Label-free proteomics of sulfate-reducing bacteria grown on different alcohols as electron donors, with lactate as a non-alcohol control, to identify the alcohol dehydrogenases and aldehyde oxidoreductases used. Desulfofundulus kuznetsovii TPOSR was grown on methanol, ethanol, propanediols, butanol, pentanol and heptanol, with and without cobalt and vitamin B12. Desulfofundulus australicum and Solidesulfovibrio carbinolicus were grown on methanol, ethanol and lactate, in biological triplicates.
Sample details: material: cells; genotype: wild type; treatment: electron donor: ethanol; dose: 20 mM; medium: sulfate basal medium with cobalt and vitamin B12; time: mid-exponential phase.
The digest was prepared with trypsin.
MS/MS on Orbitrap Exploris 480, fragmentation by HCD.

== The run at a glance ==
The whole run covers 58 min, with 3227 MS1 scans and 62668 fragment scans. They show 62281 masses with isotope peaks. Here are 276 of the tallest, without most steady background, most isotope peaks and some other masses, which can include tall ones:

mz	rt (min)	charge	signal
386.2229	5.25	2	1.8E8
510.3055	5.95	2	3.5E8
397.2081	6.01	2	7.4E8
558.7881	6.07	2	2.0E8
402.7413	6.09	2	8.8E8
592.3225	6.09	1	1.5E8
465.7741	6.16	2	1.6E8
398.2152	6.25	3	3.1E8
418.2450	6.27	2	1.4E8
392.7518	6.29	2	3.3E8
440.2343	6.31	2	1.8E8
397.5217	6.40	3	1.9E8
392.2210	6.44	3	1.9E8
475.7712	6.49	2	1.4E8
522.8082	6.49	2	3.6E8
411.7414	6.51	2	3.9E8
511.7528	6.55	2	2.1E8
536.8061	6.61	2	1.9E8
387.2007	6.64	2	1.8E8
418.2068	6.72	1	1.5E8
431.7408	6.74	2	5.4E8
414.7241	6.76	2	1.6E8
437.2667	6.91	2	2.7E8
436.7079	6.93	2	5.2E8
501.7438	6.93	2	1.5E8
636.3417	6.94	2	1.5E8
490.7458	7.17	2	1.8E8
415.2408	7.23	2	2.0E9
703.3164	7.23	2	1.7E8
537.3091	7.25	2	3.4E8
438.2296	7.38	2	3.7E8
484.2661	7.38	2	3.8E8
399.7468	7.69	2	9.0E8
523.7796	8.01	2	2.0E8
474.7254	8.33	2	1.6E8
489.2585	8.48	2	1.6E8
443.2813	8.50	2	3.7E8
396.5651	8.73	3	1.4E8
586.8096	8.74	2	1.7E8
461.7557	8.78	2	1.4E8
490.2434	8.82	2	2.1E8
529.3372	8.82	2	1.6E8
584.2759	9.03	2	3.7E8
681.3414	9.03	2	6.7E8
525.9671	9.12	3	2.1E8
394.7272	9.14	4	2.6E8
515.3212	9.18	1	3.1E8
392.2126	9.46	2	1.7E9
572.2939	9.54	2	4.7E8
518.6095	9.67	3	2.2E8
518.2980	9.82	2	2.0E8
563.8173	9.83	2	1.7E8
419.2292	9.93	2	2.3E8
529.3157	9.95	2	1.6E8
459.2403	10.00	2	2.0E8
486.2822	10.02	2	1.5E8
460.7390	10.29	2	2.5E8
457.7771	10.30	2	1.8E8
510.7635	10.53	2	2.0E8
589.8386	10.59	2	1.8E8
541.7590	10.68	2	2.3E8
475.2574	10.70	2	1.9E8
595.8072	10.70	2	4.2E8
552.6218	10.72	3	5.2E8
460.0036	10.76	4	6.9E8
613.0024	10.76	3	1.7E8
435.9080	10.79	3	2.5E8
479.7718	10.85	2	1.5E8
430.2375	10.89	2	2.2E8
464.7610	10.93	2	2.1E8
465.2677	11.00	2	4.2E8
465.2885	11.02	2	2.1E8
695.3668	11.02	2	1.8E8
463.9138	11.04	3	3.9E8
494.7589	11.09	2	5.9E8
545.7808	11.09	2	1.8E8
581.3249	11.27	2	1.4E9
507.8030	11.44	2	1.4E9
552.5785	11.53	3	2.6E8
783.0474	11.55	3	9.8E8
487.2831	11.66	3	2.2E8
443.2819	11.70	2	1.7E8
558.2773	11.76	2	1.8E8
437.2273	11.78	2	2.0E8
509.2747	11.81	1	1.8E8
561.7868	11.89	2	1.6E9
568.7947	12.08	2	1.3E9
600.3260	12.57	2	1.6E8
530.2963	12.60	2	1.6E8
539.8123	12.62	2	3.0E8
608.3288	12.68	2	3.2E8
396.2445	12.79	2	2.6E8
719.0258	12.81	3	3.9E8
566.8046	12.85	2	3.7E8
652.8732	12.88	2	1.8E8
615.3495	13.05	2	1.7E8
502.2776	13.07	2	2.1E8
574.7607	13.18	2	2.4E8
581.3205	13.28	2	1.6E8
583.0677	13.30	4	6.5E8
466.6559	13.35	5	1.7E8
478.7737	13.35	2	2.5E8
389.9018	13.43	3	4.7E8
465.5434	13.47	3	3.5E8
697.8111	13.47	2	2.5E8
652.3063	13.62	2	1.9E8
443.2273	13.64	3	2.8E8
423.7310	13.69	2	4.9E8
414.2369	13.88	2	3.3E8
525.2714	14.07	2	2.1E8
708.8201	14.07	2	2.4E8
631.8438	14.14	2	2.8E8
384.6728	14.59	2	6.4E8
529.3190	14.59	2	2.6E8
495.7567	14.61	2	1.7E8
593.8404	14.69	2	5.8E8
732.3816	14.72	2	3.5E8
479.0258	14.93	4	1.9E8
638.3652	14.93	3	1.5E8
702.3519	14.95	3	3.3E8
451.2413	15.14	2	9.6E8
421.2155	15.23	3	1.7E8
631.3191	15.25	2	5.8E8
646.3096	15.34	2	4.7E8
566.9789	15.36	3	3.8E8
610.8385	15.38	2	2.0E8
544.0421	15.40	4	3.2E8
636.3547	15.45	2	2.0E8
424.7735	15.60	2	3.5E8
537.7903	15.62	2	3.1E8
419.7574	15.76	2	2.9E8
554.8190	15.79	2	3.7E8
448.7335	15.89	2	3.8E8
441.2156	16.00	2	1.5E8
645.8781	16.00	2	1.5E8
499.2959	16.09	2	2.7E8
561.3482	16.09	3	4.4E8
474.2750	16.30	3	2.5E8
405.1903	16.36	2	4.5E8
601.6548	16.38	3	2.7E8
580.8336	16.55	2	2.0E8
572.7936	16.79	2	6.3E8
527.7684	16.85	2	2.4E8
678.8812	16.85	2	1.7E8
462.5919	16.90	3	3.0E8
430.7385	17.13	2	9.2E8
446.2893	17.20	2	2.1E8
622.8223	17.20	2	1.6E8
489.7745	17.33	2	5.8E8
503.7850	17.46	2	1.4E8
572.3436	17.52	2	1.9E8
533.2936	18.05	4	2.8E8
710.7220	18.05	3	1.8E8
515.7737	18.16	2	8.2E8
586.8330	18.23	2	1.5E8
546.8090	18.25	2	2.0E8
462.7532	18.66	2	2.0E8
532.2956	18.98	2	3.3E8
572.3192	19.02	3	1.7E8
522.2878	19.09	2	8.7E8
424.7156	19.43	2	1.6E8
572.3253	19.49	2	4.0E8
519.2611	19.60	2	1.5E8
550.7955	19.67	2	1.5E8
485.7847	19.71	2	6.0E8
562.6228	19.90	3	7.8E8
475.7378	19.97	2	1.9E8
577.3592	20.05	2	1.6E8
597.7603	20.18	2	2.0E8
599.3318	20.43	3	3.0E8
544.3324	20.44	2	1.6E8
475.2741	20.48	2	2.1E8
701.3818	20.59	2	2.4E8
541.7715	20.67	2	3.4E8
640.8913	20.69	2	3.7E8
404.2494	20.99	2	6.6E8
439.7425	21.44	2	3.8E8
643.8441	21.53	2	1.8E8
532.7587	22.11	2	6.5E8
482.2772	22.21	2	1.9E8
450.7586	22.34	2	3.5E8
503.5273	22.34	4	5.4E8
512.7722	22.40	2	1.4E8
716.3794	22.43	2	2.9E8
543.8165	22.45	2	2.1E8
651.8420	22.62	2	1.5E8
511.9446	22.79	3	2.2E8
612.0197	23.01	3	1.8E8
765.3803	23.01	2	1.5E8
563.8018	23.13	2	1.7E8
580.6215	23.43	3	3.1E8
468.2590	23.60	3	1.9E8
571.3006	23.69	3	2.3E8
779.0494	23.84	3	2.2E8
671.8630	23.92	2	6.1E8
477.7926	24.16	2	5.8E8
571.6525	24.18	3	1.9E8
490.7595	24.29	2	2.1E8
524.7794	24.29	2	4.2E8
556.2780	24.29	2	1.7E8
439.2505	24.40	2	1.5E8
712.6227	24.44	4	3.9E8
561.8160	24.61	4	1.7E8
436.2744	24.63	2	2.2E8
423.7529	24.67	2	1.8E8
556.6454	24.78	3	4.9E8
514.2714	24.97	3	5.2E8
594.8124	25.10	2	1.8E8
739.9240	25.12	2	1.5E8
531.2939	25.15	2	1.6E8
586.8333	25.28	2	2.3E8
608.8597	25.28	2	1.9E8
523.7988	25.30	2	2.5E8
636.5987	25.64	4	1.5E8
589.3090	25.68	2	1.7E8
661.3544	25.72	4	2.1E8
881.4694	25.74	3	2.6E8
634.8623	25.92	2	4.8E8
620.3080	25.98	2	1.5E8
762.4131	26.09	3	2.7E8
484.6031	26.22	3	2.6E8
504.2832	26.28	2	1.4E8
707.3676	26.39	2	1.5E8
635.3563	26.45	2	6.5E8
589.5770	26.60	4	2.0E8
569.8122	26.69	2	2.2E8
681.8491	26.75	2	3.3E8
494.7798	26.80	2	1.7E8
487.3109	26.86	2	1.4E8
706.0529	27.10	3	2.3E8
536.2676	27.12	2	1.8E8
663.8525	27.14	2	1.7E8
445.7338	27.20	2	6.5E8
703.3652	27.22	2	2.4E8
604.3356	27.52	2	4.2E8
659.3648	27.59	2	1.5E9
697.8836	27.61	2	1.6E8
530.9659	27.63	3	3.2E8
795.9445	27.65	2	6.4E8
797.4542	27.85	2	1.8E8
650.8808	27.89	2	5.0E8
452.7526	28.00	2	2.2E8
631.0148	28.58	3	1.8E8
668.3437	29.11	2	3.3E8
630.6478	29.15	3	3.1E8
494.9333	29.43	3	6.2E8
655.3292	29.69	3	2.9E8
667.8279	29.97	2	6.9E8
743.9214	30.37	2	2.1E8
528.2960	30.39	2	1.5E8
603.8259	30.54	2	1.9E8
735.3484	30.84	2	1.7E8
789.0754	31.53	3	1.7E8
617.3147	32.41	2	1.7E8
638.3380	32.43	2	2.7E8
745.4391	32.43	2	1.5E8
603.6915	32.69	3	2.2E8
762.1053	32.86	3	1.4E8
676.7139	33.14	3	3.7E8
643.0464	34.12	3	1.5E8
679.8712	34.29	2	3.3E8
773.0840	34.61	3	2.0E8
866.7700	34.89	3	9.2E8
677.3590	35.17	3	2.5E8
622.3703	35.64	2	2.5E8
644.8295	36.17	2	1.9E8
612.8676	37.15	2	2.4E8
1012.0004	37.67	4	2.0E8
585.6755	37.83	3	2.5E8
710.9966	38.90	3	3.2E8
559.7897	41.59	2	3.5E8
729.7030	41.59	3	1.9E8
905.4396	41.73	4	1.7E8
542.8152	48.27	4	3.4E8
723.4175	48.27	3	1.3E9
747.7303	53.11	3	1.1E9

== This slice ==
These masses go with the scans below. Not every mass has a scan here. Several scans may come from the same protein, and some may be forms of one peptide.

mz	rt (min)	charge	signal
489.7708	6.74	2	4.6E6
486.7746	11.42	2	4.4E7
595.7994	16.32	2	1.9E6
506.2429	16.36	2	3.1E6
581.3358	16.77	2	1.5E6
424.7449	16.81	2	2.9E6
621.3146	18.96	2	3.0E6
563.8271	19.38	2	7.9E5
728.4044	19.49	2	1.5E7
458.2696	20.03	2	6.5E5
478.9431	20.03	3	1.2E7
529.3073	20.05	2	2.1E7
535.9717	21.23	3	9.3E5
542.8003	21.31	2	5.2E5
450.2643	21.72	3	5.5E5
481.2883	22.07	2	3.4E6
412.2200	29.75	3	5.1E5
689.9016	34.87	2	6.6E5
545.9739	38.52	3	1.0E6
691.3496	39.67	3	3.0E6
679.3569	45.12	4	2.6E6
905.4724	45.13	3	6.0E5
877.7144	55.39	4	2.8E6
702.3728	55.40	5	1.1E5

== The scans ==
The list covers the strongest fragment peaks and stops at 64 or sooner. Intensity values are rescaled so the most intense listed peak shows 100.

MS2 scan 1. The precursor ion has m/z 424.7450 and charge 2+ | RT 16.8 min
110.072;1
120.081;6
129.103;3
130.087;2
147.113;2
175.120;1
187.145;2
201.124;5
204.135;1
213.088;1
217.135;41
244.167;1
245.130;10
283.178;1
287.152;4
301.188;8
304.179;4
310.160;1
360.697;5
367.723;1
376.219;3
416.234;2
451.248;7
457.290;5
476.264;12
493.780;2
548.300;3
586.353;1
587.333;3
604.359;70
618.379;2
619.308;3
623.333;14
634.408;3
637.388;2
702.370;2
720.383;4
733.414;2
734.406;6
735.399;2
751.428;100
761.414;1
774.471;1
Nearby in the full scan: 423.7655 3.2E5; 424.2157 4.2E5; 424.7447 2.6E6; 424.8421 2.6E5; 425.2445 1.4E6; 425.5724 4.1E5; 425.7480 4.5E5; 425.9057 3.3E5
Likeliest peptide: PFFRPGK
Match probability: 0.99
Protein: Integration host factor subunit beta (C3Y92_12065, A0A4P6HLN4, Solidesulfovibrio carbinolicus)
Fragment assignments:
* 147.11 = y1
* 204.14 = y2
* 301.19 = y3
* 457.29 = y4
* 604.36 = y5
* 751.43 = y6
* 376.22 = y6^2
* 245.13 = b2
* 548.30 = b4
* 702.37 = b6
* 129.10 = y1-H2O
* 130.09 = y1-NH3
* 283.18 = y3-H2O
* 587.33 = y5-NH3
* 734.41 = y6-NH3
* 217.14 = a2
* 416.23 = precursor-NH3^2
* 304.18 = int(FR)
* 451.25 = int(FFR)
* 120.08 = immonium F

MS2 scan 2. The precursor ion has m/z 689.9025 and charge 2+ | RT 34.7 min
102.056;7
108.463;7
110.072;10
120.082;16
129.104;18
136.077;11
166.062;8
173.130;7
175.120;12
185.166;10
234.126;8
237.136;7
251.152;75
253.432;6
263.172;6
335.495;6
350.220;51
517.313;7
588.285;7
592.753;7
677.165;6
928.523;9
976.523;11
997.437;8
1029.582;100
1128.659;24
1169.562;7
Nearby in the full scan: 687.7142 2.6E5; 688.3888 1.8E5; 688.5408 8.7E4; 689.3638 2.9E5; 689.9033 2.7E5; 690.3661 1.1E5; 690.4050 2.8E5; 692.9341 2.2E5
Likeliest peptide: LHVPEILAVMTR
Match probability: 0.90
Protein: LysR family transcriptional regulator (C3Y92_19590, A0A4P6HT28, Solidesulfovibrio carbinolicus)
Fragment assignments:
* 175.12 = y1
* 1029.58 = y9
* 1128.66 = y10
* 251.15 = b2
* 350.22 = b3
* 237.14 = int(HV)
* 102.06 = immonium E
* 110.07 = immonium H

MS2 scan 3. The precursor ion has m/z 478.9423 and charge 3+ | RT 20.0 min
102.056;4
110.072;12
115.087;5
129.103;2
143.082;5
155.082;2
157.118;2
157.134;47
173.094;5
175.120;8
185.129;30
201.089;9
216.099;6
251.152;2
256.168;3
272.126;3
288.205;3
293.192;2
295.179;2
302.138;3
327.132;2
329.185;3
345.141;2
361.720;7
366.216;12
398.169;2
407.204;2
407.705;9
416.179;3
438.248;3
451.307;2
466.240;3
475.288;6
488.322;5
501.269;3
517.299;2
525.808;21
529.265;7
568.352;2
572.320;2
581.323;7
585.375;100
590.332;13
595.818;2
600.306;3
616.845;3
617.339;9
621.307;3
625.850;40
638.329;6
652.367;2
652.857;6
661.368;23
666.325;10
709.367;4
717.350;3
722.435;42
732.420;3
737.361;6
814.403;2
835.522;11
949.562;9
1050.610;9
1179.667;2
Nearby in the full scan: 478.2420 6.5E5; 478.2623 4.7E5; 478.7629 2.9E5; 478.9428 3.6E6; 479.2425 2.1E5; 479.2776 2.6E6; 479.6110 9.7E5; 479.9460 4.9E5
Likeliest peptide: LAAETNLHPSILR
Match probability: 0.99
Protein: Pyrroline-5-carboxylate reductase (proC, A0A4P6HJ56, Solidesulfovibrio carbinolicus)
Fragment assignments:
* 175.12 = y1
* 288.21 = y2
* 488.32 = y4
* 585.38 = y5
* 293.19 = y5^2
* 722.44 = y6
* 361.72 = y6^2
* 835.52 = y7
* 949.56 = y8
* 475.29 = y8^2
* 1050.61 = y9
* 525.81 = y9^2
* 1179.67 = y10
* 590.33 = y10^2
* 625.85 = y11^2
* 661.37 = y12^2
* 185.13 = b2
* 256.17 = b3
* 600.31 = b6
* 568.35 = y5-NH3
* 517.30 = y9-NH3^2
* 581.32 = y10-H2O^2
* 616.85 = y11-H2O^2
* 617.34 = y11-NH3^2
* 652.37 = y12-H2O^2
* 652.86 = y12-NH3^2
* 157.13 = a2
* 115.09 = int(AA-CO)
* 143.08 = int(AA)
* 173.09 = int(AE-CO)
* 201.09 = int(AE)
* 216.10 = int(TN)
* 251.15 = int(LH)
* 272.13 = int(AAE)
* 302.14 = int(AET)
* 327.13 = int(ETN-H2O)
* 329.19 = int(TNL)
* 345.14 = int(ETN)
* 416.18 = int(AETN)
* 466.24 = int(TNLH)
* 102.06 = immonium E
* 110.07 = immonium H

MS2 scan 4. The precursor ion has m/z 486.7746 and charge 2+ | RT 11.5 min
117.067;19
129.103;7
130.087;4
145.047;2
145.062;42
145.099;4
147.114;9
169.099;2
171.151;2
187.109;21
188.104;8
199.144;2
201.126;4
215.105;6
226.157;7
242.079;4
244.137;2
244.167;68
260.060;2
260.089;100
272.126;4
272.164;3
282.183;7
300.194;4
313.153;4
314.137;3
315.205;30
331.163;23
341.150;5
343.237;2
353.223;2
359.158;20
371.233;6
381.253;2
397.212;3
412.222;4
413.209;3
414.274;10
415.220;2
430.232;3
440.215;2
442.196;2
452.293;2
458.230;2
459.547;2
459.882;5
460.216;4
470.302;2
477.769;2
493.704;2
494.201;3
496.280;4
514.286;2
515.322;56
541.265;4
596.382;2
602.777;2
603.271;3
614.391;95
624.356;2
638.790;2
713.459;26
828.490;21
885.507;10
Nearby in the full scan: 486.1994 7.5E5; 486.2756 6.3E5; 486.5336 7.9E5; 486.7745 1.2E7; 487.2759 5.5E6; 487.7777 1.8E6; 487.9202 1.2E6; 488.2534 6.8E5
Likeliest peptide: SGDVVTVAPK
Match probability: 0.99
Protein: Integration host factor subunit beta (C3Y92_12065, A0A4P6HLN4, Solidesulfovibrio carbinolicus)
Fragment assignments:
* 147.11 = y1
* 244.17 = y2
* 315.21 = y3
* 414.27 = y4
* 515.32 = y5
* 614.39 = y6
* 713.46 = y7
* 828.49 = y8
* 885.51 = y9
* 145.06 = b2
* 260.09 = b3
* 359.16 = b4
* 458.23 = b5
* 129.10 = y1-H2O
* 130.09 = y1-NH3
* 226.16 = y2-H2O
* 596.38 = y6-H2O
* 242.08 = b3-H2O
* 341.15 = b4-H2O
* 440.22 = b5-H2O
* 541.27 = b6-H2O
* 117.07 = a2
* 331.16 = a4
* 430.23 = a5
* 477.77 = precursor-H2O^2
* 169.10 = int(AP)
* 171.15 = int(VV-CO)
* 187.11 = int(DV-CO)
* 199.14 = int(VV)
* 201.13 = int(VT)
* 215.11 = int(DV)
* 272.13 = int(GDV)
* 272.16 = int(TVA)
* 282.18 = int(VVT-H2O)
* 300.19 = int(VVT)
* 371.23 = int(VTVA)
* 415.22 = int(DVVT)

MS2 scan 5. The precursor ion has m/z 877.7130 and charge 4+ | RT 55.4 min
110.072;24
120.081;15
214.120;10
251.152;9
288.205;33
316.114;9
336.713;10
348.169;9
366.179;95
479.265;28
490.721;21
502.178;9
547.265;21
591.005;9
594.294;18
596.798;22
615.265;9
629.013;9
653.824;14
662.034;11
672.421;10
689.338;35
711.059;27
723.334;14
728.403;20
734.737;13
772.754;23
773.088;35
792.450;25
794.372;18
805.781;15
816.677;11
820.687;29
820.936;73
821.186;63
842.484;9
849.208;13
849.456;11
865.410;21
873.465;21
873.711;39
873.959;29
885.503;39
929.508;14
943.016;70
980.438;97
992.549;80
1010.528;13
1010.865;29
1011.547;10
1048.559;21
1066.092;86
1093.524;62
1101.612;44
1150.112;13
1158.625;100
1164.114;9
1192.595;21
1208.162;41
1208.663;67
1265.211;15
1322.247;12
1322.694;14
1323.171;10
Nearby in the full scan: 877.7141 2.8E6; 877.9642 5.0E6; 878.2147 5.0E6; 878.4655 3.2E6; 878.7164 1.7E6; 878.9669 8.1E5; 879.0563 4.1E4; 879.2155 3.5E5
Likeliest peptide: DLHIDEAADIVNAFVDSVKQALINEDRVEIR
Match probability: 0.99
Protein: Integration host factor subunit beta (C3Y92_12065, A0A4P6HLN4, Solidesulfovibrio carbinolicus)
Fragment assignments:
* 288.21 = y2
* 672.42 = y5
* 336.71 = y5^2
* 728.40 = y12^2
* 792.45 = y13^2
* 885.50 = y15^2
* 943.02 = y16^2
* 629.01 = y16^3
* 992.55 = y17^2
* 662.03 = y17^3
* 1066.09 = y18^2
* 711.06 = y18^3
* 1101.61 = y19^2
* 734.74 = y19^3
* 1158.63 = y20^2
* 772.75 = y20^3
* 1208.16 = y21^2
* 805.78 = y21^3
* 1010.53 = y27^3
* 820.69 = y29^4
* 366.18 = b3
* 479.27 = b4
* 594.29 = b5
* 723.33 = b6
* 794.37 = b7
* 865.41 = b8
* 980.44 = b9
* 490.72 = b9^2
* 1093.52 = b10
* 547.27 = b10^2
* 1192.60 = b11
* 596.80 = b11^2
* 653.82 = b12^2
* 689.34 = b13^2
* 1150.11 = y20-NH3^2
* 348.17 = b3-H2O
* 873.47 = precursor-NH3^4
* 214.12 = int(VN)
* 251.15 = int(LH)
* 316.11 = int(DEA)
* 110.07 = immonium H
* 120.08 = immonium F
* 773.09 = y20^3 13C
* 820.94 = y29^4 13C
* 821.19 = y29^4 13C2
* 873.71 = precursor-NH3^4 13C
* 873.96 = precursor-NH3^4 13C2
* 1010.87 = y27^3 13C
* 1208.66 = y21^2 13C

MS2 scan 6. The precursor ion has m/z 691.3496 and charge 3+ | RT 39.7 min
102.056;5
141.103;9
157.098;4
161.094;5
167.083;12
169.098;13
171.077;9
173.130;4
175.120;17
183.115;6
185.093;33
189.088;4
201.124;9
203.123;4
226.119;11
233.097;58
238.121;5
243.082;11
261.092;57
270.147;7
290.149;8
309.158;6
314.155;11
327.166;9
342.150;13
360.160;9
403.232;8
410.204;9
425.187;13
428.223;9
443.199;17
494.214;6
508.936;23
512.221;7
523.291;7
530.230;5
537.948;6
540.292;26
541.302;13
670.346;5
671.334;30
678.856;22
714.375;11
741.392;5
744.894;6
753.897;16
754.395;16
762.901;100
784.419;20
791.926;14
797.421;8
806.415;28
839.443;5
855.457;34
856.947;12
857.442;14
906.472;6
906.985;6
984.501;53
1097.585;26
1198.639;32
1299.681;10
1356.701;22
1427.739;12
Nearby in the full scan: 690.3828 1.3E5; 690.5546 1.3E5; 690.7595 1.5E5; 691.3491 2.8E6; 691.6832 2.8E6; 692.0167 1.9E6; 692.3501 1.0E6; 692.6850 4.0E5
Likeliest peptide: EMVTSPAGTTIEALMHLDR
Match probability: 0.99
Protein: Pyrroline-5-carboxylate reductase (proC, A0A4P6HJ56, Solidesulfovibrio carbinolicus)
Fragment assignments:
* 175.12 = y1
* 290.15 = y2
* 403.23 = y3
* 540.29 = y4
* 671.33 = y5
* 784.42 = y6
* 855.46 = y7
* 984.50 = y8
* 1097.59 = y9
* 1198.64 = y10
* 1299.68 = y11
* 1356.70 = y12
* 678.86 = y12^2
* 1427.74 = y13
* 714.38 = y13^2
* 762.90 = y14^2
* 806.42 = y15^2
* 856.95 = y16^2
* 906.47 = y17^2
* 261.09 = b2
* 360.16 = b3
* 327.17 = y5-H2O^2
* 670.35 = y12-NH3^2
* 753.90 = y14-H2O^2
* 243.08 = b2-H2O
* 342.15 = b3-H2O
* 443.20 = b4-H2O
* 530.23 = b5-H2O
* 102.06 = a1
* 233.10 = a2
* 141.10 = int(PA-CO)
* 157.10 = int(SP-CO)
* 161.09 = int(TS-CO)
* 167.08 = int(SP-H2O)
* 169.10 = int(PA)
* 171.08 = int(TS-H2O)
* 173.13 = int(VT-CO)
* 183.12 = int(VT-H2O)
* 185.09 = int(SP)
* 189.09 = int(TS)
* 201.12 = int(VT)
* 226.12 = int(PAG)
* 541.30 = int(PAGTTI)
* 754.40 = y14-H2O^2 13C
* 857.44 = y16^2 13C

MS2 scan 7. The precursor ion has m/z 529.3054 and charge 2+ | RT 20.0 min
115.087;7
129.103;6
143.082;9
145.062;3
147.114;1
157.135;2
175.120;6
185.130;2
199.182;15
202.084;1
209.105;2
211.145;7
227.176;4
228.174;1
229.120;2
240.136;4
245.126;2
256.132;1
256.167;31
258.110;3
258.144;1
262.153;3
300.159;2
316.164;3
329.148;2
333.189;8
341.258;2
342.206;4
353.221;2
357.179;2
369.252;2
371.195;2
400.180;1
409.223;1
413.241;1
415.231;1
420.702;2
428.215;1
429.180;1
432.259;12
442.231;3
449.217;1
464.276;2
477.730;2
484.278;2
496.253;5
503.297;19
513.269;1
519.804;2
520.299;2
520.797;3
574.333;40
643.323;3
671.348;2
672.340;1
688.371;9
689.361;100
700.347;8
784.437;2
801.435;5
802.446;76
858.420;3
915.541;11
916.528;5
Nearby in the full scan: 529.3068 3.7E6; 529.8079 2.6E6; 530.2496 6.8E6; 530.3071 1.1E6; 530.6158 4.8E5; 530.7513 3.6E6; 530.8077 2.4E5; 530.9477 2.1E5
Likeliest peptide: AAIIDAAVASR
Match probability: 0.99
Protein: Pyrroline-5-carboxylate reductase (proC, A0A4P6HJ56, Solidesulfovibrio carbinolicus)
Fragment assignments:
* 175.12 = y1
* 262.15 = y2
* 333.19 = y3
* 432.26 = y4
* 503.30 = y5
* 574.33 = y6
* 689.36 = y7
* 802.45 = y8
* 143.08 = b2
* 256.17 = b3
* 369.25 = b4
* 484.28 = b5
* 245.13 = y2-NH3
* 316.16 = y3-NH3
* 415.23 = y4-NH3
* 671.35 = y7-H2O
* 672.34 = y7-NH3
* 784.44 = y8-H2O
* 115.09 = a2
* 228.17 = a3
* 341.26 = a4
* 520.30 = precursor-H2O^2
* 520.80 = precursor-NH3^2
* 157.14 = int(AI-CO)
* 185.13 = int(AI)
* 199.18 = int(II-CO)
* 227.18 = int(II)
* 229.12 = int(ID)
* 240.14 = int(VAS-H2O)
* 258.11 = int(DAA)
* 258.14 = int(VAS)
* 300.16 = int(IDA)
* 342.21 = int(IID)
* 357.18 = int(DAAV)
* 371.20 = int(IDAA)
* 413.24 = int(AIID)

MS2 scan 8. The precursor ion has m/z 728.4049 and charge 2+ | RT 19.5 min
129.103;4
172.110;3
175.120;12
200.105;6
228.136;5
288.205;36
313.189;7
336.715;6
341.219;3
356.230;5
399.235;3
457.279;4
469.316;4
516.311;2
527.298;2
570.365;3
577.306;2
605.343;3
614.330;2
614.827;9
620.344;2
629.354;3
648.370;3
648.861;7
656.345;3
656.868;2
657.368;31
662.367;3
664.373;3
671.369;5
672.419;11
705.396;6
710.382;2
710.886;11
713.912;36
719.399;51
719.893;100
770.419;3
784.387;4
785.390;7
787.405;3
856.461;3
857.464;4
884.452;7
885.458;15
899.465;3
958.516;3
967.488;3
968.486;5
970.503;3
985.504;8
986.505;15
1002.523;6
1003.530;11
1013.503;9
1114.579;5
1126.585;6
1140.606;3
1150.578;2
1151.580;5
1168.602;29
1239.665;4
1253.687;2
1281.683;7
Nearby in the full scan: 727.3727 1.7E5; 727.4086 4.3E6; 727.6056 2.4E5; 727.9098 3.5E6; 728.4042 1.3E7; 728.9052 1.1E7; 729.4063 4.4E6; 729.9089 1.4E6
Likeliest peptide: QALINEDRVEIR
Match probability: 0.99
Protein: Integration host factor subunit beta (C3Y92_12065, A0A4P6HLN4, Solidesulfovibrio carbinolicus)
Fragment assignments:
* 175.12 = y1
* 288.21 = y2
* 672.42 = y5
* 664.37 = y11^2
* 200.11 = b2
* 313.19 = b3
* 784.39 = b7
* 1168.60 = b10
* 1281.68 = b11
* 399.24 = y3-H2O
* 770.42 = y6-NH3
* 899.47 = y7-NH3
* 1013.50 = y8-NH3
* 1126.59 = y9-NH3
* 1239.67 = y10-NH3
* 620.34 = y10-NH3^2
* 1151.58 = b10-NH3
* 172.11 = a2
* 1140.61 = a10
* 1253.69 = a11
* 719.40 = precursor-H2O^2
* 719.89 = precursor-NH3^2
* 228.14 = int(IN)
* 341.22 = int(LIN)

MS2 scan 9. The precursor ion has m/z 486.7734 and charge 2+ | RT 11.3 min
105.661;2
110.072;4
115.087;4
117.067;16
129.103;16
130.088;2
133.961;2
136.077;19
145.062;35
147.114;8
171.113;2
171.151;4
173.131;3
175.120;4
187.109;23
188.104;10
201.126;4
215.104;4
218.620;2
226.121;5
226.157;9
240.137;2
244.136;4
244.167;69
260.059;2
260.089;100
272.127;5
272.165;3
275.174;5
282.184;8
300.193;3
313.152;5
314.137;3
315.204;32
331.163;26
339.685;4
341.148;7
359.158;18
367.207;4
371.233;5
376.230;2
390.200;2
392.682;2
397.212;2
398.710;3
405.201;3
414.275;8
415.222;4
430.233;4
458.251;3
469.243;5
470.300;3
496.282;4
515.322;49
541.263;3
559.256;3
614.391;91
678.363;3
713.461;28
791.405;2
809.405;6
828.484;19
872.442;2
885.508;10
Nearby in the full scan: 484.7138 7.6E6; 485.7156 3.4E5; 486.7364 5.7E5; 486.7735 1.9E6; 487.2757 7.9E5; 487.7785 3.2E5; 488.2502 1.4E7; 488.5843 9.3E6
Same precursor as scan 4 and at about the same time. Recurring here: scan 4's y2, y3, y4, y5, y6, y7, y8 and y9.
Likeliest peptide: SGDVVTVAPK
Match probability: 0.99
Protein: Integration host factor subunit beta (C3Y92_12065, A0A4P6HLN4, Solidesulfovibrio carbinolicus)
Fragment assignments:
* 147.11 = y1
* 244.17 = y2
* 315.20 = y3
* 414.28 = y4
* 515.32 = y5
* 614.39 = y6
* 713.46 = y7
* 828.48 = y8
* 885.51 = y9
* 145.06 = b2
* 260.09 = b3
* 359.16 = b4
* 129.10 = y1-H2O
* 130.09 = y1-NH3
* 226.16 = y2-H2O
* 341.15 = b4-H2O
* 541.26 = b6-H2O
* 117.07 = a2
* 331.16 = a4
* 171.11 = int(VA)
* 173.13 = int(VT-CO)
* 187.11 = int(DV-CO)
* 201.13 = int(VT)
* 215.10 = int(DV)
* 272.13 = int(GDV)
* 282.18 = int(VVT-H2O)
* 300.19 = int(VVT)
* 371.23 = int(VTVA)
* 415.22 = int(DVVT)

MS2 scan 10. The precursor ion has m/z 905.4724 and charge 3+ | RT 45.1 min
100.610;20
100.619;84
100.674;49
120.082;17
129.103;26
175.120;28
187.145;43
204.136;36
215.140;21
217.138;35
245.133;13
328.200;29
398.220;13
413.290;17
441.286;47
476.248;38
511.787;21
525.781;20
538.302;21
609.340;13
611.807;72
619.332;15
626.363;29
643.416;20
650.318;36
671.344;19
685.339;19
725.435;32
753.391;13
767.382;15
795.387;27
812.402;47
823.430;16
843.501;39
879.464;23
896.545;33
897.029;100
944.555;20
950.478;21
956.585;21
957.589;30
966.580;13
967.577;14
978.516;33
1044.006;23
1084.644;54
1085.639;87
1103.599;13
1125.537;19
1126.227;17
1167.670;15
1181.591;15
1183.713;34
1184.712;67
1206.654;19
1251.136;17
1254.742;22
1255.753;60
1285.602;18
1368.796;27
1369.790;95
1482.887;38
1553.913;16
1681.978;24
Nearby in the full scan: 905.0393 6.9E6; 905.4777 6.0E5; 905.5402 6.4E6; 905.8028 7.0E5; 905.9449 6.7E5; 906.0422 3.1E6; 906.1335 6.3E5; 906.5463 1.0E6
Likeliest peptide: TLAETKDLHIDEAADIVNAFVDSVK
Match probability: 0.90
Protein: Integration host factor subunit beta (C3Y92_12065, A0A4P6HLN4, Solidesulfovibrio carbinolicus)
Fragment assignments:
* 879.46 = y8
* 978.52 = y9
* 1206.65 = y11
* 215.14 = b2
* 619.33 = b11^2
* 812.40 = b15^2
* 129.10 = y1-H2O
* 626.36 = b6-H2O
* 187.15 = a2
* 120.08 = immonium F
Apparently also in the isolation window: KGAALNAVQIAELLLER [z=2] - y1 175.12, b4 328.20, b5 441.29, y5 643.42, b8 725.44, y7 843.50, y8 956.59, b10 966.58, y9 1084.64, y10 1183.71, y11 1254.74, y12 1368.80

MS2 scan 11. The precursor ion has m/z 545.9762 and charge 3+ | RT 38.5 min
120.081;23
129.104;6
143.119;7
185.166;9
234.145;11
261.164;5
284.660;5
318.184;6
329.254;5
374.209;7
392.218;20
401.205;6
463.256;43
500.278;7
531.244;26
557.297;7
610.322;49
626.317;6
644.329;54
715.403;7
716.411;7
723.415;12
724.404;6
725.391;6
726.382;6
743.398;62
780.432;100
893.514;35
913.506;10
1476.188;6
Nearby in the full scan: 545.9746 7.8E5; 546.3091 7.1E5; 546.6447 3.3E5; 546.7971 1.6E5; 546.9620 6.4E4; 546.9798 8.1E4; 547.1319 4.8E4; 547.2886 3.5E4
Likeliest peptide: DKATDIVIGLFAGTSK
Match probability: 0.99
Protein: Pyrroline-5-carboxylate reductase (proC, A0A4P6HJ56, Solidesulfovibrio carbinolicus)
Fragment assignments:
* 234.15 = y2
* 392.22 = y4
* 463.26 = y5
* 610.32 = y6
* 723.42 = y7
* 780.43 = y8
* 893.51 = y9
* 531.24 = b5
* 644.33 = b6
* 743.40 = b7
* 913.51 = b9
* 129.10 = y1-H2O
* 374.21 = y4-H2O
* 626.32 = b6-H2O
* 725.39 = b7-H2O
* 726.38 = b7-NH3
* 715.40 = a7
* 318.18 = int(GLF)
* 401.21 = int(ATDI)
* 120.08 = immonium F

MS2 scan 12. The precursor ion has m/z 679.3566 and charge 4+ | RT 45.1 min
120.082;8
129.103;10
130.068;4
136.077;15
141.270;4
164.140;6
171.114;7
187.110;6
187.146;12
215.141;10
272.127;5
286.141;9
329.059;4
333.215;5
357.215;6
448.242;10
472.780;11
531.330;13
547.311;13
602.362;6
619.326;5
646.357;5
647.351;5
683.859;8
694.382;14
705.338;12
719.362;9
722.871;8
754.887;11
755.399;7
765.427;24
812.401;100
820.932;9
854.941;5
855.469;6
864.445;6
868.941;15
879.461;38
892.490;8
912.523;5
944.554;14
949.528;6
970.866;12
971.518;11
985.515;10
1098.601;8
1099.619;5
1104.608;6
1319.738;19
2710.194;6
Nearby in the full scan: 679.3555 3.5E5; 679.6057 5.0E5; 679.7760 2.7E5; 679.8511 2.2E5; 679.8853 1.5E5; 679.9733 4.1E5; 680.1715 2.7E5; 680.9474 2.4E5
The same neutral mass as scan 10, at another charge and at about the same time. The peaks in common include scan 10's b2, b11^2, b15^2 and y8.
Likeliest peptide: TLAETKDLHIDEAADIVNAFVDSVK
Match probability: 0.99
Protein: Integration host factor subunit beta (C3Y92_12065, A0A4P6HLN4, Solidesulfovibrio carbinolicus)
Fragment assignments:
* 333.22 = y3
* 448.24 = y4
* 547.31 = y5
* 694.38 = y6
* 765.43 = y7
* 879.46 = y8
* 215.14 = b2
* 619.33 = b11^2
* 683.86 = b12^2
* 719.36 = b13^2
* 754.89 = b14^2
* 812.40 = b15^2
* 868.94 = b16^2
* 129.10 = y1-H2O
* 1104.61 = b10-H2O
* 187.15 = a2
* 187.11 = int(SV)
* 272.13 = int(EAA)
* 357.22 = int(KDL)
* 120.08 = immonium F

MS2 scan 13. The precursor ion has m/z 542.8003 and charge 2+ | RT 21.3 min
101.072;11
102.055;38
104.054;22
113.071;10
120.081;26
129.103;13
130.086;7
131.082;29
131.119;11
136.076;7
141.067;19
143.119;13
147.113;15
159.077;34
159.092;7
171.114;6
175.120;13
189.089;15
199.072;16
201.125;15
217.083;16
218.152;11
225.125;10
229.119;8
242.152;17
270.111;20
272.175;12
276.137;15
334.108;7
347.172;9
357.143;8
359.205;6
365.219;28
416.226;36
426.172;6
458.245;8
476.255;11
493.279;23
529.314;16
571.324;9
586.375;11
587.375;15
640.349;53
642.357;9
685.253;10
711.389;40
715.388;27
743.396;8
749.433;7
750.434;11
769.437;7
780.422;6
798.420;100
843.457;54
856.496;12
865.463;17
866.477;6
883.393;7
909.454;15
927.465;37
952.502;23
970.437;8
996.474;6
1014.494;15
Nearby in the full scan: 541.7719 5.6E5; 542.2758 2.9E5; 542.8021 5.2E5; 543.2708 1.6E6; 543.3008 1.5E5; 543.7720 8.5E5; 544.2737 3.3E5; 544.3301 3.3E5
Likeliest peptide: IQQWLGPSR
Match probability: 0.99
Protein: 4-amino-4-deoxy-L-arabinose transferase (C3Y92_16225, A0A4P6HN75, Solidesulfovibrio carbinolicus)
Fragment assignments:
* 175.12 = y1
* 359.21 = y3
* 416.23 = y4
* 529.31 = y5
* 715.39 = y6
* 843.46 = y7
* 242.15 = b2
* 225.13 = b2-NH3
* 101.07 = immonium Q
* 159.09 = immonium W
Apparently also in the isolation window: ASESAFQFAK [z=2] - y1 147.11, b2 159.08, y2 218.15, y3 365.22, y4 493.28, y5 640.35, y6 711.39, y7 798.42, y8 927.47, y9 1014.49

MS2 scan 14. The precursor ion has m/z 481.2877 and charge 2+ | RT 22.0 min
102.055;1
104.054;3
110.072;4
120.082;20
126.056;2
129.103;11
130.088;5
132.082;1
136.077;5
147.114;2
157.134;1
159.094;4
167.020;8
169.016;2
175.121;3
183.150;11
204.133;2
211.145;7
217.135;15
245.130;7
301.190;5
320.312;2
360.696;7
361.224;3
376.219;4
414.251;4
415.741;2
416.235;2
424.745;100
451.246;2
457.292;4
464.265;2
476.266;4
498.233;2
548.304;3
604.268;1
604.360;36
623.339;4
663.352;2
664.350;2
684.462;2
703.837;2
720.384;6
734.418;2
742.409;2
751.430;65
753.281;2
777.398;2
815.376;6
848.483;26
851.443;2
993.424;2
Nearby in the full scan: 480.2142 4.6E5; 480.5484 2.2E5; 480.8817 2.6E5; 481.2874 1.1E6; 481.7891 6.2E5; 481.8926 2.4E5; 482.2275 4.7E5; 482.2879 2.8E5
Relative to scan 1, this peptide measures about 113.09 Da heavier. The peaks in common include that scan's y1, y2, y3, y4, y5, y6 and y6^2.
Likeliest peptide: LPFFRPGK
Match probability: 0.99
Protein: Integration host factor subunit beta (C3Y92_12065, A0A4P6HLN4, Solidesulfovibrio carbinolicus)
Fragment assignments:
* 147.11 = y1
* 204.13 = y2
* 301.19 = y3
* 457.29 = y4
* 604.36 = y5
* 751.43 = y6
* 376.22 = y6^2
* 848.48 = y7
* 424.75 = y7^2
* 211.15 = b2
* 129.10 = y1-H2O
* 130.09 = y1-NH3
* 416.24 = y7-NH3^2
* 183.15 = a2
* 217.14 = int(PF-CO)
* 245.13 = int(PF)
* 451.25 = int(FFR)
* 548.30 = int(PFFR)
* 120.08 = immonium F

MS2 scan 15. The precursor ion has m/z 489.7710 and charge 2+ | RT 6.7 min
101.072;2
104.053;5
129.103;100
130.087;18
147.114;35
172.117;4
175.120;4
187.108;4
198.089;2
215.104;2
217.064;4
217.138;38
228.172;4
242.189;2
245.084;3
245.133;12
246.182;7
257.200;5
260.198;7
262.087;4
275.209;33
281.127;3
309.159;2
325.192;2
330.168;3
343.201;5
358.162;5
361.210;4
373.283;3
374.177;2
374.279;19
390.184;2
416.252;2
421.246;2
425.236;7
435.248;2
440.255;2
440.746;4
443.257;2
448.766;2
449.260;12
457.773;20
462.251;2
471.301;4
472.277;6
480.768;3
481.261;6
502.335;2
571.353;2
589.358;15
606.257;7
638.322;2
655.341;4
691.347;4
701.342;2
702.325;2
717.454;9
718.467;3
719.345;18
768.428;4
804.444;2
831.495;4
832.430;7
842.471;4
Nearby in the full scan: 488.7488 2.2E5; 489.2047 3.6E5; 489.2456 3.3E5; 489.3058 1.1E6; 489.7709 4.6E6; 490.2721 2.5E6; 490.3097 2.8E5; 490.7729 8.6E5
Likeliest peptide: M(+15.99)NKSELIK
Match probability: 0.99
Protein: Integration host factor subunit beta (C3Y92_12065, A0A4P6HLN4, Solidesulfovibrio carbinolicus)
Fragment assignments:
* 147.11 = y1
* 260.20 = y2
* 373.28 = y3
* 589.36 = y5
* 717.45 = y6
* 831.50 = y7
* 416.25 = y7^2
* 262.09 = b2
* 390.18 = b3
* 606.26 = b5
* 719.35 = b6
* 832.43 = b7
* 129.10 = y1-H2O
* 130.09 = y1-NH3
* 242.19 = y2-H2O
* 571.35 = y5-H2O
* 198.09 = b2-CH4SO
* 655.34 = b6-CH4SO
* 768.43 = b7-CH4SO
* 691.35 = a6
* 457.77 = precursor-CH4SO^2
* 480.77 = precursor-H2O^2
* 481.26 = precursor-NH3^2
* 330.17 = int(SEL)
* 104.05 = immonium M

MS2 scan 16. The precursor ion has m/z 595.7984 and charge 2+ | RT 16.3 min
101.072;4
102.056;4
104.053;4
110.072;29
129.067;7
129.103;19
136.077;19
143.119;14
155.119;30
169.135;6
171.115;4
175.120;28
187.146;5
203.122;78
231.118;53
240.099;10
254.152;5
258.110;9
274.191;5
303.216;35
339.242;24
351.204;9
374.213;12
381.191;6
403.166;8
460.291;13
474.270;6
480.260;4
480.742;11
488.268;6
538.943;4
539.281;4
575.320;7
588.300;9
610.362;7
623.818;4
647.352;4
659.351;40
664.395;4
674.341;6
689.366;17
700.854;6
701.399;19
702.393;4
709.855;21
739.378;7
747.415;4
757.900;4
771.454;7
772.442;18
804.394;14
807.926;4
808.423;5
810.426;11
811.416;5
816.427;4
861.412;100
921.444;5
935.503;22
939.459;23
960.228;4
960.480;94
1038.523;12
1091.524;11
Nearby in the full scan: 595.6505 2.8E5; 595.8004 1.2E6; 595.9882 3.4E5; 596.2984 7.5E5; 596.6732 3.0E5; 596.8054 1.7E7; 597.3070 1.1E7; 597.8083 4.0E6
Likeliest peptide: VMVGDNDATLR
Match probability: 0.99
Protein: LysR family transcriptional regulator (C3Y92_19590, A0A4P6HT28, Solidesulfovibrio carbinolicus)
Fragment assignments:
* 175.12 = y1
* 460.29 = y4
* 575.32 = y5
* 689.37 = y6
* 804.39 = y7
* 861.41 = y8
* 960.48 = y9
* 480.74 = y9^2
* 1091.52 = y10
* 231.12 = b2
* 203.12 = a2
* 403.17 = int(MVGD)
* 104.05 = immonium M

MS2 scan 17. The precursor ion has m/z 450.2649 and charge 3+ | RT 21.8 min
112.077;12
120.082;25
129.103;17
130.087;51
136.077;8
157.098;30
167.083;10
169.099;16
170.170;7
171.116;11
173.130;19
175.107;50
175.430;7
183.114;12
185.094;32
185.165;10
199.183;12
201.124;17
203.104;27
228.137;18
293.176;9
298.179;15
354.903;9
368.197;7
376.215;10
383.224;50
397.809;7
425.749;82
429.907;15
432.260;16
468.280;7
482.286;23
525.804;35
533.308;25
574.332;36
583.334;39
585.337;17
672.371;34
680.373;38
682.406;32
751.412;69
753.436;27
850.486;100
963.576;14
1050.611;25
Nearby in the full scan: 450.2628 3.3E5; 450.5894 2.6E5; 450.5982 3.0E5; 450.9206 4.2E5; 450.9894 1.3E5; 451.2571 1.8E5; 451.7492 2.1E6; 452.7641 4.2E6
Likeliest peptide: LNASLPAVSAHIR
Match probability: 0.99
Protein: LysR family transcriptional regulator (C3Y92_19590, A0A4P6HT28, Solidesulfovibrio carbinolicus)
Fragment assignments:
* 583.33 = y5
* 682.41 = y6
* 753.44 = y7
* 850.49 = y8
* 425.75 = y8^2
* 963.58 = y9
* 482.29 = y9^2
* 1050.61 = y10
* 525.80 = y10^2
* 228.14 = b2
* 368.20 = b4-H2O
* 298.18 = int(SLP)

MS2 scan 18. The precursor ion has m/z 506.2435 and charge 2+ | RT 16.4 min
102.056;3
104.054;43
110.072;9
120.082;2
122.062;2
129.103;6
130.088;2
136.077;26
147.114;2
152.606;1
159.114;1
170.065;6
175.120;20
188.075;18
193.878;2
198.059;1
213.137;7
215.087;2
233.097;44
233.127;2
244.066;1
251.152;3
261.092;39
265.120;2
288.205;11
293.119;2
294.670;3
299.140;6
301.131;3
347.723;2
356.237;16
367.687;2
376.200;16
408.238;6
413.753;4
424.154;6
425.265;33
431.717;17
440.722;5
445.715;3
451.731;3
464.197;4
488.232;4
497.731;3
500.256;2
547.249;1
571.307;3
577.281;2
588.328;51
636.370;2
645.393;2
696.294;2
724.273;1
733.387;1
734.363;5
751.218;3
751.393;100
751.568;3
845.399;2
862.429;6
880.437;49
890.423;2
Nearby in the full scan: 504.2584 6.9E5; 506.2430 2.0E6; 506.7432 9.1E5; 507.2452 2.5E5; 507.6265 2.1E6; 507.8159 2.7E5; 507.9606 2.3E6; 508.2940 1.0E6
Likeliest peptide: MEYYHLR
Match probability: 0.99
Protein: LysR family transcriptional regulator (C3Y92_19590, A0A4P6HT28, Solidesulfovibrio carbinolicus)
Fragment assignments:
* 175.12 = y1
* 288.21 = y2
* 425.27 = y3
* 588.33 = y4
* 294.67 = y4^2
* 751.39 = y5
* 376.20 = y5^2
* 880.44 = y6
* 440.72 = y6^2
* 261.09 = b2
* 424.15 = b3
* 408.24 = y3-NH3
* 571.31 = y4-NH3
* 734.36 = y5-NH3
* 367.69 = y5-NH3^2
* 862.43 = y6-H2O
* 431.72 = y6-H2O^2
* 233.10 = a2
* 497.73 = precursor-NH3^2
* 251.15 = int(HL)
* 301.13 = int(YH)
* 464.20 = int(YYH)
* 577.28 = int(YYHL)
* 102.06 = immonium E
* 104.05 = immonium M
* 110.07 = immonium H
* 136.08 = immonium Y

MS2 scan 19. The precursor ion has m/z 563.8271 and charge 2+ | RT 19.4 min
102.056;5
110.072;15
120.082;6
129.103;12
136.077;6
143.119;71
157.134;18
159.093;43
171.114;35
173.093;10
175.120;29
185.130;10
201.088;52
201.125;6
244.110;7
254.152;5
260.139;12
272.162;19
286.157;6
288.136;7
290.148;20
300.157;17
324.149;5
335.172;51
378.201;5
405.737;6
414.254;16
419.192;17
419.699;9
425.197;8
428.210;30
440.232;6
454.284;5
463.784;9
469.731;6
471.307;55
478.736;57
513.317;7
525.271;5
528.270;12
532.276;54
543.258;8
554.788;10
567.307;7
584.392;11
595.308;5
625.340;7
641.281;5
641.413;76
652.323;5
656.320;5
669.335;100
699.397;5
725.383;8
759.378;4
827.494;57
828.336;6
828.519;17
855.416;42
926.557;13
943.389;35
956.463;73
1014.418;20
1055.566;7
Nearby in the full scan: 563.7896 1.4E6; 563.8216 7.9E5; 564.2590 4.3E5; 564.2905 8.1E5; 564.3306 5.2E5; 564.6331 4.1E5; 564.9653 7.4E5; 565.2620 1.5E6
Likeliest peptide: AEVWGLPARK
Match probability: 0.65
Alternative assignments: AEVWGIPARK (0.30)
Mass alone cannot separate the I and L versions.
Protein: LysR family transcriptional regulator (C3Y92_19590, A0A4P6HT28, Solidesulfovibrio carbinolicus)
Fragment assignments (first sequence):
* 471.31 = y4
* 584.39 = y5
* 641.41 = y6
* 827.49 = y7
* 414.25 = y7^2
* 926.56 = y8
* 463.78 = y8^2
* 201.09 = b2
* 300.16 = b3
* 543.26 = b5
* 129.10 = y1-H2O
* 454.28 = y4-NH3
* 405.74 = y7-NH3^2
* 173.09 = a2
* 272.16 = a3
* 102.06 = immonium E
* 159.09 = immonium W
Apparently also in the isolation window: AVTWHLEDR [z=2] - b2 171.11, y1 175.12, y2 290.15, y3 419.19, y4 532.28, y5 669.34, y6 855.42, y7 956.46

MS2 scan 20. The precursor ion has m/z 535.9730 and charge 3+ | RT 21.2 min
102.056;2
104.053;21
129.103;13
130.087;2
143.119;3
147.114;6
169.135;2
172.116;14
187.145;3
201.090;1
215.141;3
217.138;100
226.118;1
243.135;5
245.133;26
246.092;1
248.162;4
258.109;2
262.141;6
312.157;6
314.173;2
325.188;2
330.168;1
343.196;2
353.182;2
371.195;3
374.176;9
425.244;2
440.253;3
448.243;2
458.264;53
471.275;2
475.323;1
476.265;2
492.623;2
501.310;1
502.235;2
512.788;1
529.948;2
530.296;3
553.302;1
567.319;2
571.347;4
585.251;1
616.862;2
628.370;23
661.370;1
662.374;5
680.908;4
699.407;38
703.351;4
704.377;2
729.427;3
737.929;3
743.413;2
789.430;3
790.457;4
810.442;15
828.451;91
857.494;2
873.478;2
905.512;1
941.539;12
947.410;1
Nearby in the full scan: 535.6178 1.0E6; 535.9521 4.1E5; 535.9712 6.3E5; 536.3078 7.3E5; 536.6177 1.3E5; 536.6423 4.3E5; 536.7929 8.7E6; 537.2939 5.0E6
Likeliest peptide: MNKSELIKTLAETK
Match probability: 0.90
Protein: Integration host factor subunit beta (C3Y92_12065, A0A4P6HLN4, Solidesulfovibrio carbinolicus)
Fragment assignments:
* 147.11 = y1
* 248.16 = y2
* 448.24 = y4
* 662.37 = y6
* 616.86 = y11^2
* 680.91 = y12^2
* 737.93 = y13^2
* 246.09 = b2
* 703.35 = b6
* 129.10 = y1-H2O
* 130.09 = y1-NH3
* 729.43 = y13-NH3^2
* 530.30 = precursor-NH3^3
* 102.06 = immonium E
* 104.05 = immonium M
Apparently also in the isolation window: MIEAGLPVDK [z=2] - b2 245.13, y2 262.14, b3 374.18, y4 458.26, b5 502.24, y5 571.35, y6 628.37, y7 699.41, y8 828.45, y9 941.54

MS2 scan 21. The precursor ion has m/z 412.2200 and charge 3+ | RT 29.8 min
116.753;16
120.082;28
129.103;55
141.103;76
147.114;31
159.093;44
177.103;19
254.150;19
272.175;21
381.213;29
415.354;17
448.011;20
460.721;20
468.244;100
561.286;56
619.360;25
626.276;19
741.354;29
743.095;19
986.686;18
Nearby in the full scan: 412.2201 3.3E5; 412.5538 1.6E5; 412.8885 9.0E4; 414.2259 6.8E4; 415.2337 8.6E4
Likeliest peptide: LWWRPDFSK
Match probability: 0.90
Protein: 4-amino-4-deoxy-L-arabinose transferase (C3Y92_16225, A0A4P6HN75, Solidesulfovibrio carbinolicus)
Fragment assignments:
* 147.11 = y1
* 381.21 = y3
* 468.24 = y7^2
* 561.29 = y8^2
* 129.10 = y1-H2O
* 272.18 = a2
* 120.08 = immonium F
* 159.09 = immonium W

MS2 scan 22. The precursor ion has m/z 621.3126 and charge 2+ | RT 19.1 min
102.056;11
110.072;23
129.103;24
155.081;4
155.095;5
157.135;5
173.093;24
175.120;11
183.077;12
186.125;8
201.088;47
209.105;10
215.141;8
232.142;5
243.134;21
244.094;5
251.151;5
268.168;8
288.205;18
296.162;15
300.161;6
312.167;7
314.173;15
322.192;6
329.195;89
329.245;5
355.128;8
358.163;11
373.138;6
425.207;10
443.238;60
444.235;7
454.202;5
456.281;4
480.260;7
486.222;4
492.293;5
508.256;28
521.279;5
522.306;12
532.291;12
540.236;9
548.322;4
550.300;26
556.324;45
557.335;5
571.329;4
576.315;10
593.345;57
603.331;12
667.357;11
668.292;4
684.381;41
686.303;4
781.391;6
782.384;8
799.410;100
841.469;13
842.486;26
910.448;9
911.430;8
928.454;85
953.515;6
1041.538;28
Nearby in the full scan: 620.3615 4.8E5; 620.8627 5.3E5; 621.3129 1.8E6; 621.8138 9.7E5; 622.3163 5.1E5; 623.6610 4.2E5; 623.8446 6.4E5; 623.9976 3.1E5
Likeliest peptide: EALEDQLNPGR
Match probability: 0.99
Protein: Uncharacterized protein (C3Y92_10440, A0A4P6HKD3, Solidesulfovibrio carbinolicus)
Fragment assignments:
* 175.12 = y1
* 232.14 = y2
* 329.20 = y3
* 443.24 = y4
* 556.32 = y5
* 684.38 = y6
* 799.41 = y7
* 928.45 = y8
* 1041.54 = y9
* 201.09 = b2
* 314.17 = b3
* 686.30 = b6
* 312.17 = y3-NH3
* 667.36 = y6-NH3
* 782.38 = y7-NH3
* 910.45 = y8-H2O
* 911.43 = y8-NH3
* 183.08 = b2-H2O
* 296.16 = b3-H2O
* 425.21 = b4-H2O
* 540.24 = b5-H2O
* 668.29 = b6-H2O
* 102.06 = a1
* 173.09 = a2
* 155.08 = int(PG)
* 215.14 = int(LE-CO)
* 243.13 = int(LE)
* 244.09 = int(DQ)
* 355.13 = int(EDQ-H2O)
* 358.16 = int(LED)
* 373.14 = int(EDQ)
* 486.22 = int(LEDQ)

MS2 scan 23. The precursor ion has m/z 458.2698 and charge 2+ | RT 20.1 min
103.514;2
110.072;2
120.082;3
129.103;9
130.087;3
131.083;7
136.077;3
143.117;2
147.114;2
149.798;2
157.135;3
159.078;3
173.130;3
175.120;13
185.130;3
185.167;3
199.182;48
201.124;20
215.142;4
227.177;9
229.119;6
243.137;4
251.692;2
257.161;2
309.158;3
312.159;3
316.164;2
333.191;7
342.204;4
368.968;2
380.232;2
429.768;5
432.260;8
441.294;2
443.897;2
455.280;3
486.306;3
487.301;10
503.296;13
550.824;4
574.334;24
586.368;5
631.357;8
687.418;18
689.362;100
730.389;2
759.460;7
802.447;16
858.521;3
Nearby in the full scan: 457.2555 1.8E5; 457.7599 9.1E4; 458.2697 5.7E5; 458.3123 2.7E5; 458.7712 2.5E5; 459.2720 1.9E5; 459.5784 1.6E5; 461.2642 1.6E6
Compared with scan 7, the neutral mass is about 142.07 Da lighter. The two peak together, so the shorter may have broken off the longer in the ion source. Recurring here: scan 7's y1, y3, y4, y5, y6, y7 and y8. Moved by the same mass: scan 7's b4 to 227.18 (b2 here), b5 to 342.20 (b3 here).
Likeliest peptide: IIDAAVASR
Match probability: 0.99
Protein: Pyrroline-5-carboxylate reductase (proC, A0A4P6HJ56, Solidesulfovibrio carbinolicus)
Fragment assignments:
* 175.12 = y1
* 333.19 = y3
* 432.26 = y4
* 503.30 = y5
* 574.33 = y6
* 689.36 = y7
* 802.45 = y8
* 227.18 = b2
* 342.20 = b3
* 316.16 = y3-NH3
* 199.18 = a2
* 131.08 = int(AS-CO)
* 159.08 = int(AS)
* 201.12 = int(ID-CO)
* 229.12 = int(ID)

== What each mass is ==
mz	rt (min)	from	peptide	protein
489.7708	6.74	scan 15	M(+15.99)NKSELIK	Integration host factor subunit beta (A0A4P6HLN4)
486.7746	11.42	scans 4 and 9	SGDVVTVAPK	Integration host factor subunit beta (A0A4P6HLN4)
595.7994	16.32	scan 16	VMVGDNDATLR	LysR family transcriptional regulator (A0A4P6HT28)
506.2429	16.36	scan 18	MEYYHLR	LysR family transcriptional regulator (A0A4P6HT28)
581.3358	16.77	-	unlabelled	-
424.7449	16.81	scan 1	PFFRPGK	Integration host factor subunit beta (A0A4P6HLN4)
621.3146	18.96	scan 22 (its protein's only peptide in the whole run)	EALEDQLNPGR	Uncharacterized protein (A0A4P6HKD3) (rests on one peptide)
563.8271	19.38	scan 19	AEVWGLPARK (I or L uncertain)	LysR family transcriptional regulator (A0A4P6HT28)
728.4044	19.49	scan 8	QALINEDRVEIR	Integration host factor subunit beta (A0A4P6HLN4)
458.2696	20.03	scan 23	IIDAAVASR	proC
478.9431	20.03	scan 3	LAAETNLHPSILR	proC
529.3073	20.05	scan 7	AAIIDAAVASR	proC
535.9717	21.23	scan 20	MNKSELIKTLAETK	Integration host factor subunit beta (A0A4P6HLN4)
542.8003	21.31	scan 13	IQQWLGPSR	4-amino-4-deoxy-L-arabinose transferase (A0A4P6HN75)
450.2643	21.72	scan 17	LNASLPAVSAHIR	LysR family transcriptional regulator (A0A4P6HT28)
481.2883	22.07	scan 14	LPFFRPGK	Integration host factor subunit beta (A0A4P6HLN4)
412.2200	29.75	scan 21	LWWRPDFSK	4-amino-4-deoxy-L-arabinose transferase (A0A4P6HN75)
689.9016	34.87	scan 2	LHVPEILAVMTR	LysR family transcriptional regulator (A0A4P6HT28)
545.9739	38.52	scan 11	DKATDIVIGLFAGTSK	proC
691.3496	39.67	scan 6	EMVTSPAGTTIEALMHLDR	proC
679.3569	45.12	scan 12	TLAETKDLHIDEAADIVNAFVDSVK	Integration host factor subunit beta (A0A4P6HLN4)
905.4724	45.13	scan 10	TLAETKDLHIDEAADIVNAFVDSVK	Integration host factor subunit beta (A0A4P6HLN4)
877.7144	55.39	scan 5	DLHIDEAADIVNAFVDSVKQALINEDRVEIR	Integration host factor subunit beta (A0A4P6HLN4)
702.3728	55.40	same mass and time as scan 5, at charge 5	DLHIDEAADIVNAFVDSVKQALINEDRVEIR	Integration host factor subunit beta (A0A4P6HLN4)

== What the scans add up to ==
- Scans 1, 4, 5, 8, 9, 10, 12, 14, 15 and 20: 8 peptides of Integration host factor subunit beta (C3Y92_12065, A0A4P6HLN4, Solidesulfovibrio carbinolicus). These scans cover residues 1-45, 65-74 and 76-83 of its 91 residues.
- Scans 2, 16, 17, 18 and 19: 5 peptides of LysR family transcriptional regulator (C3Y92_19590, A0A4P6HT28, Solidesulfovibrio carbinolicus). These scans cover residues 1-7, 25-37, 104-115, 219-229 and 289-298 of its 299 residues.
- Scans 3, 6, 7, 11 and 23: 5 peptides of Pyrroline-5-carboxylate reductase (proC, A0A4P6HJ56, Solidesulfovibrio carbinolicus). These scans cover residues 196-243 and 248-258 of its 266 residues.
- Scans 13 and 21: 2 peptides of 4-amino-4-deoxy-L-arabinose transferase (C3Y92_16225, A0A4P6HN75, Solidesulfovibrio carbinolicus). These scans cover residues 95-103 and 865-873 of its 1060 residues.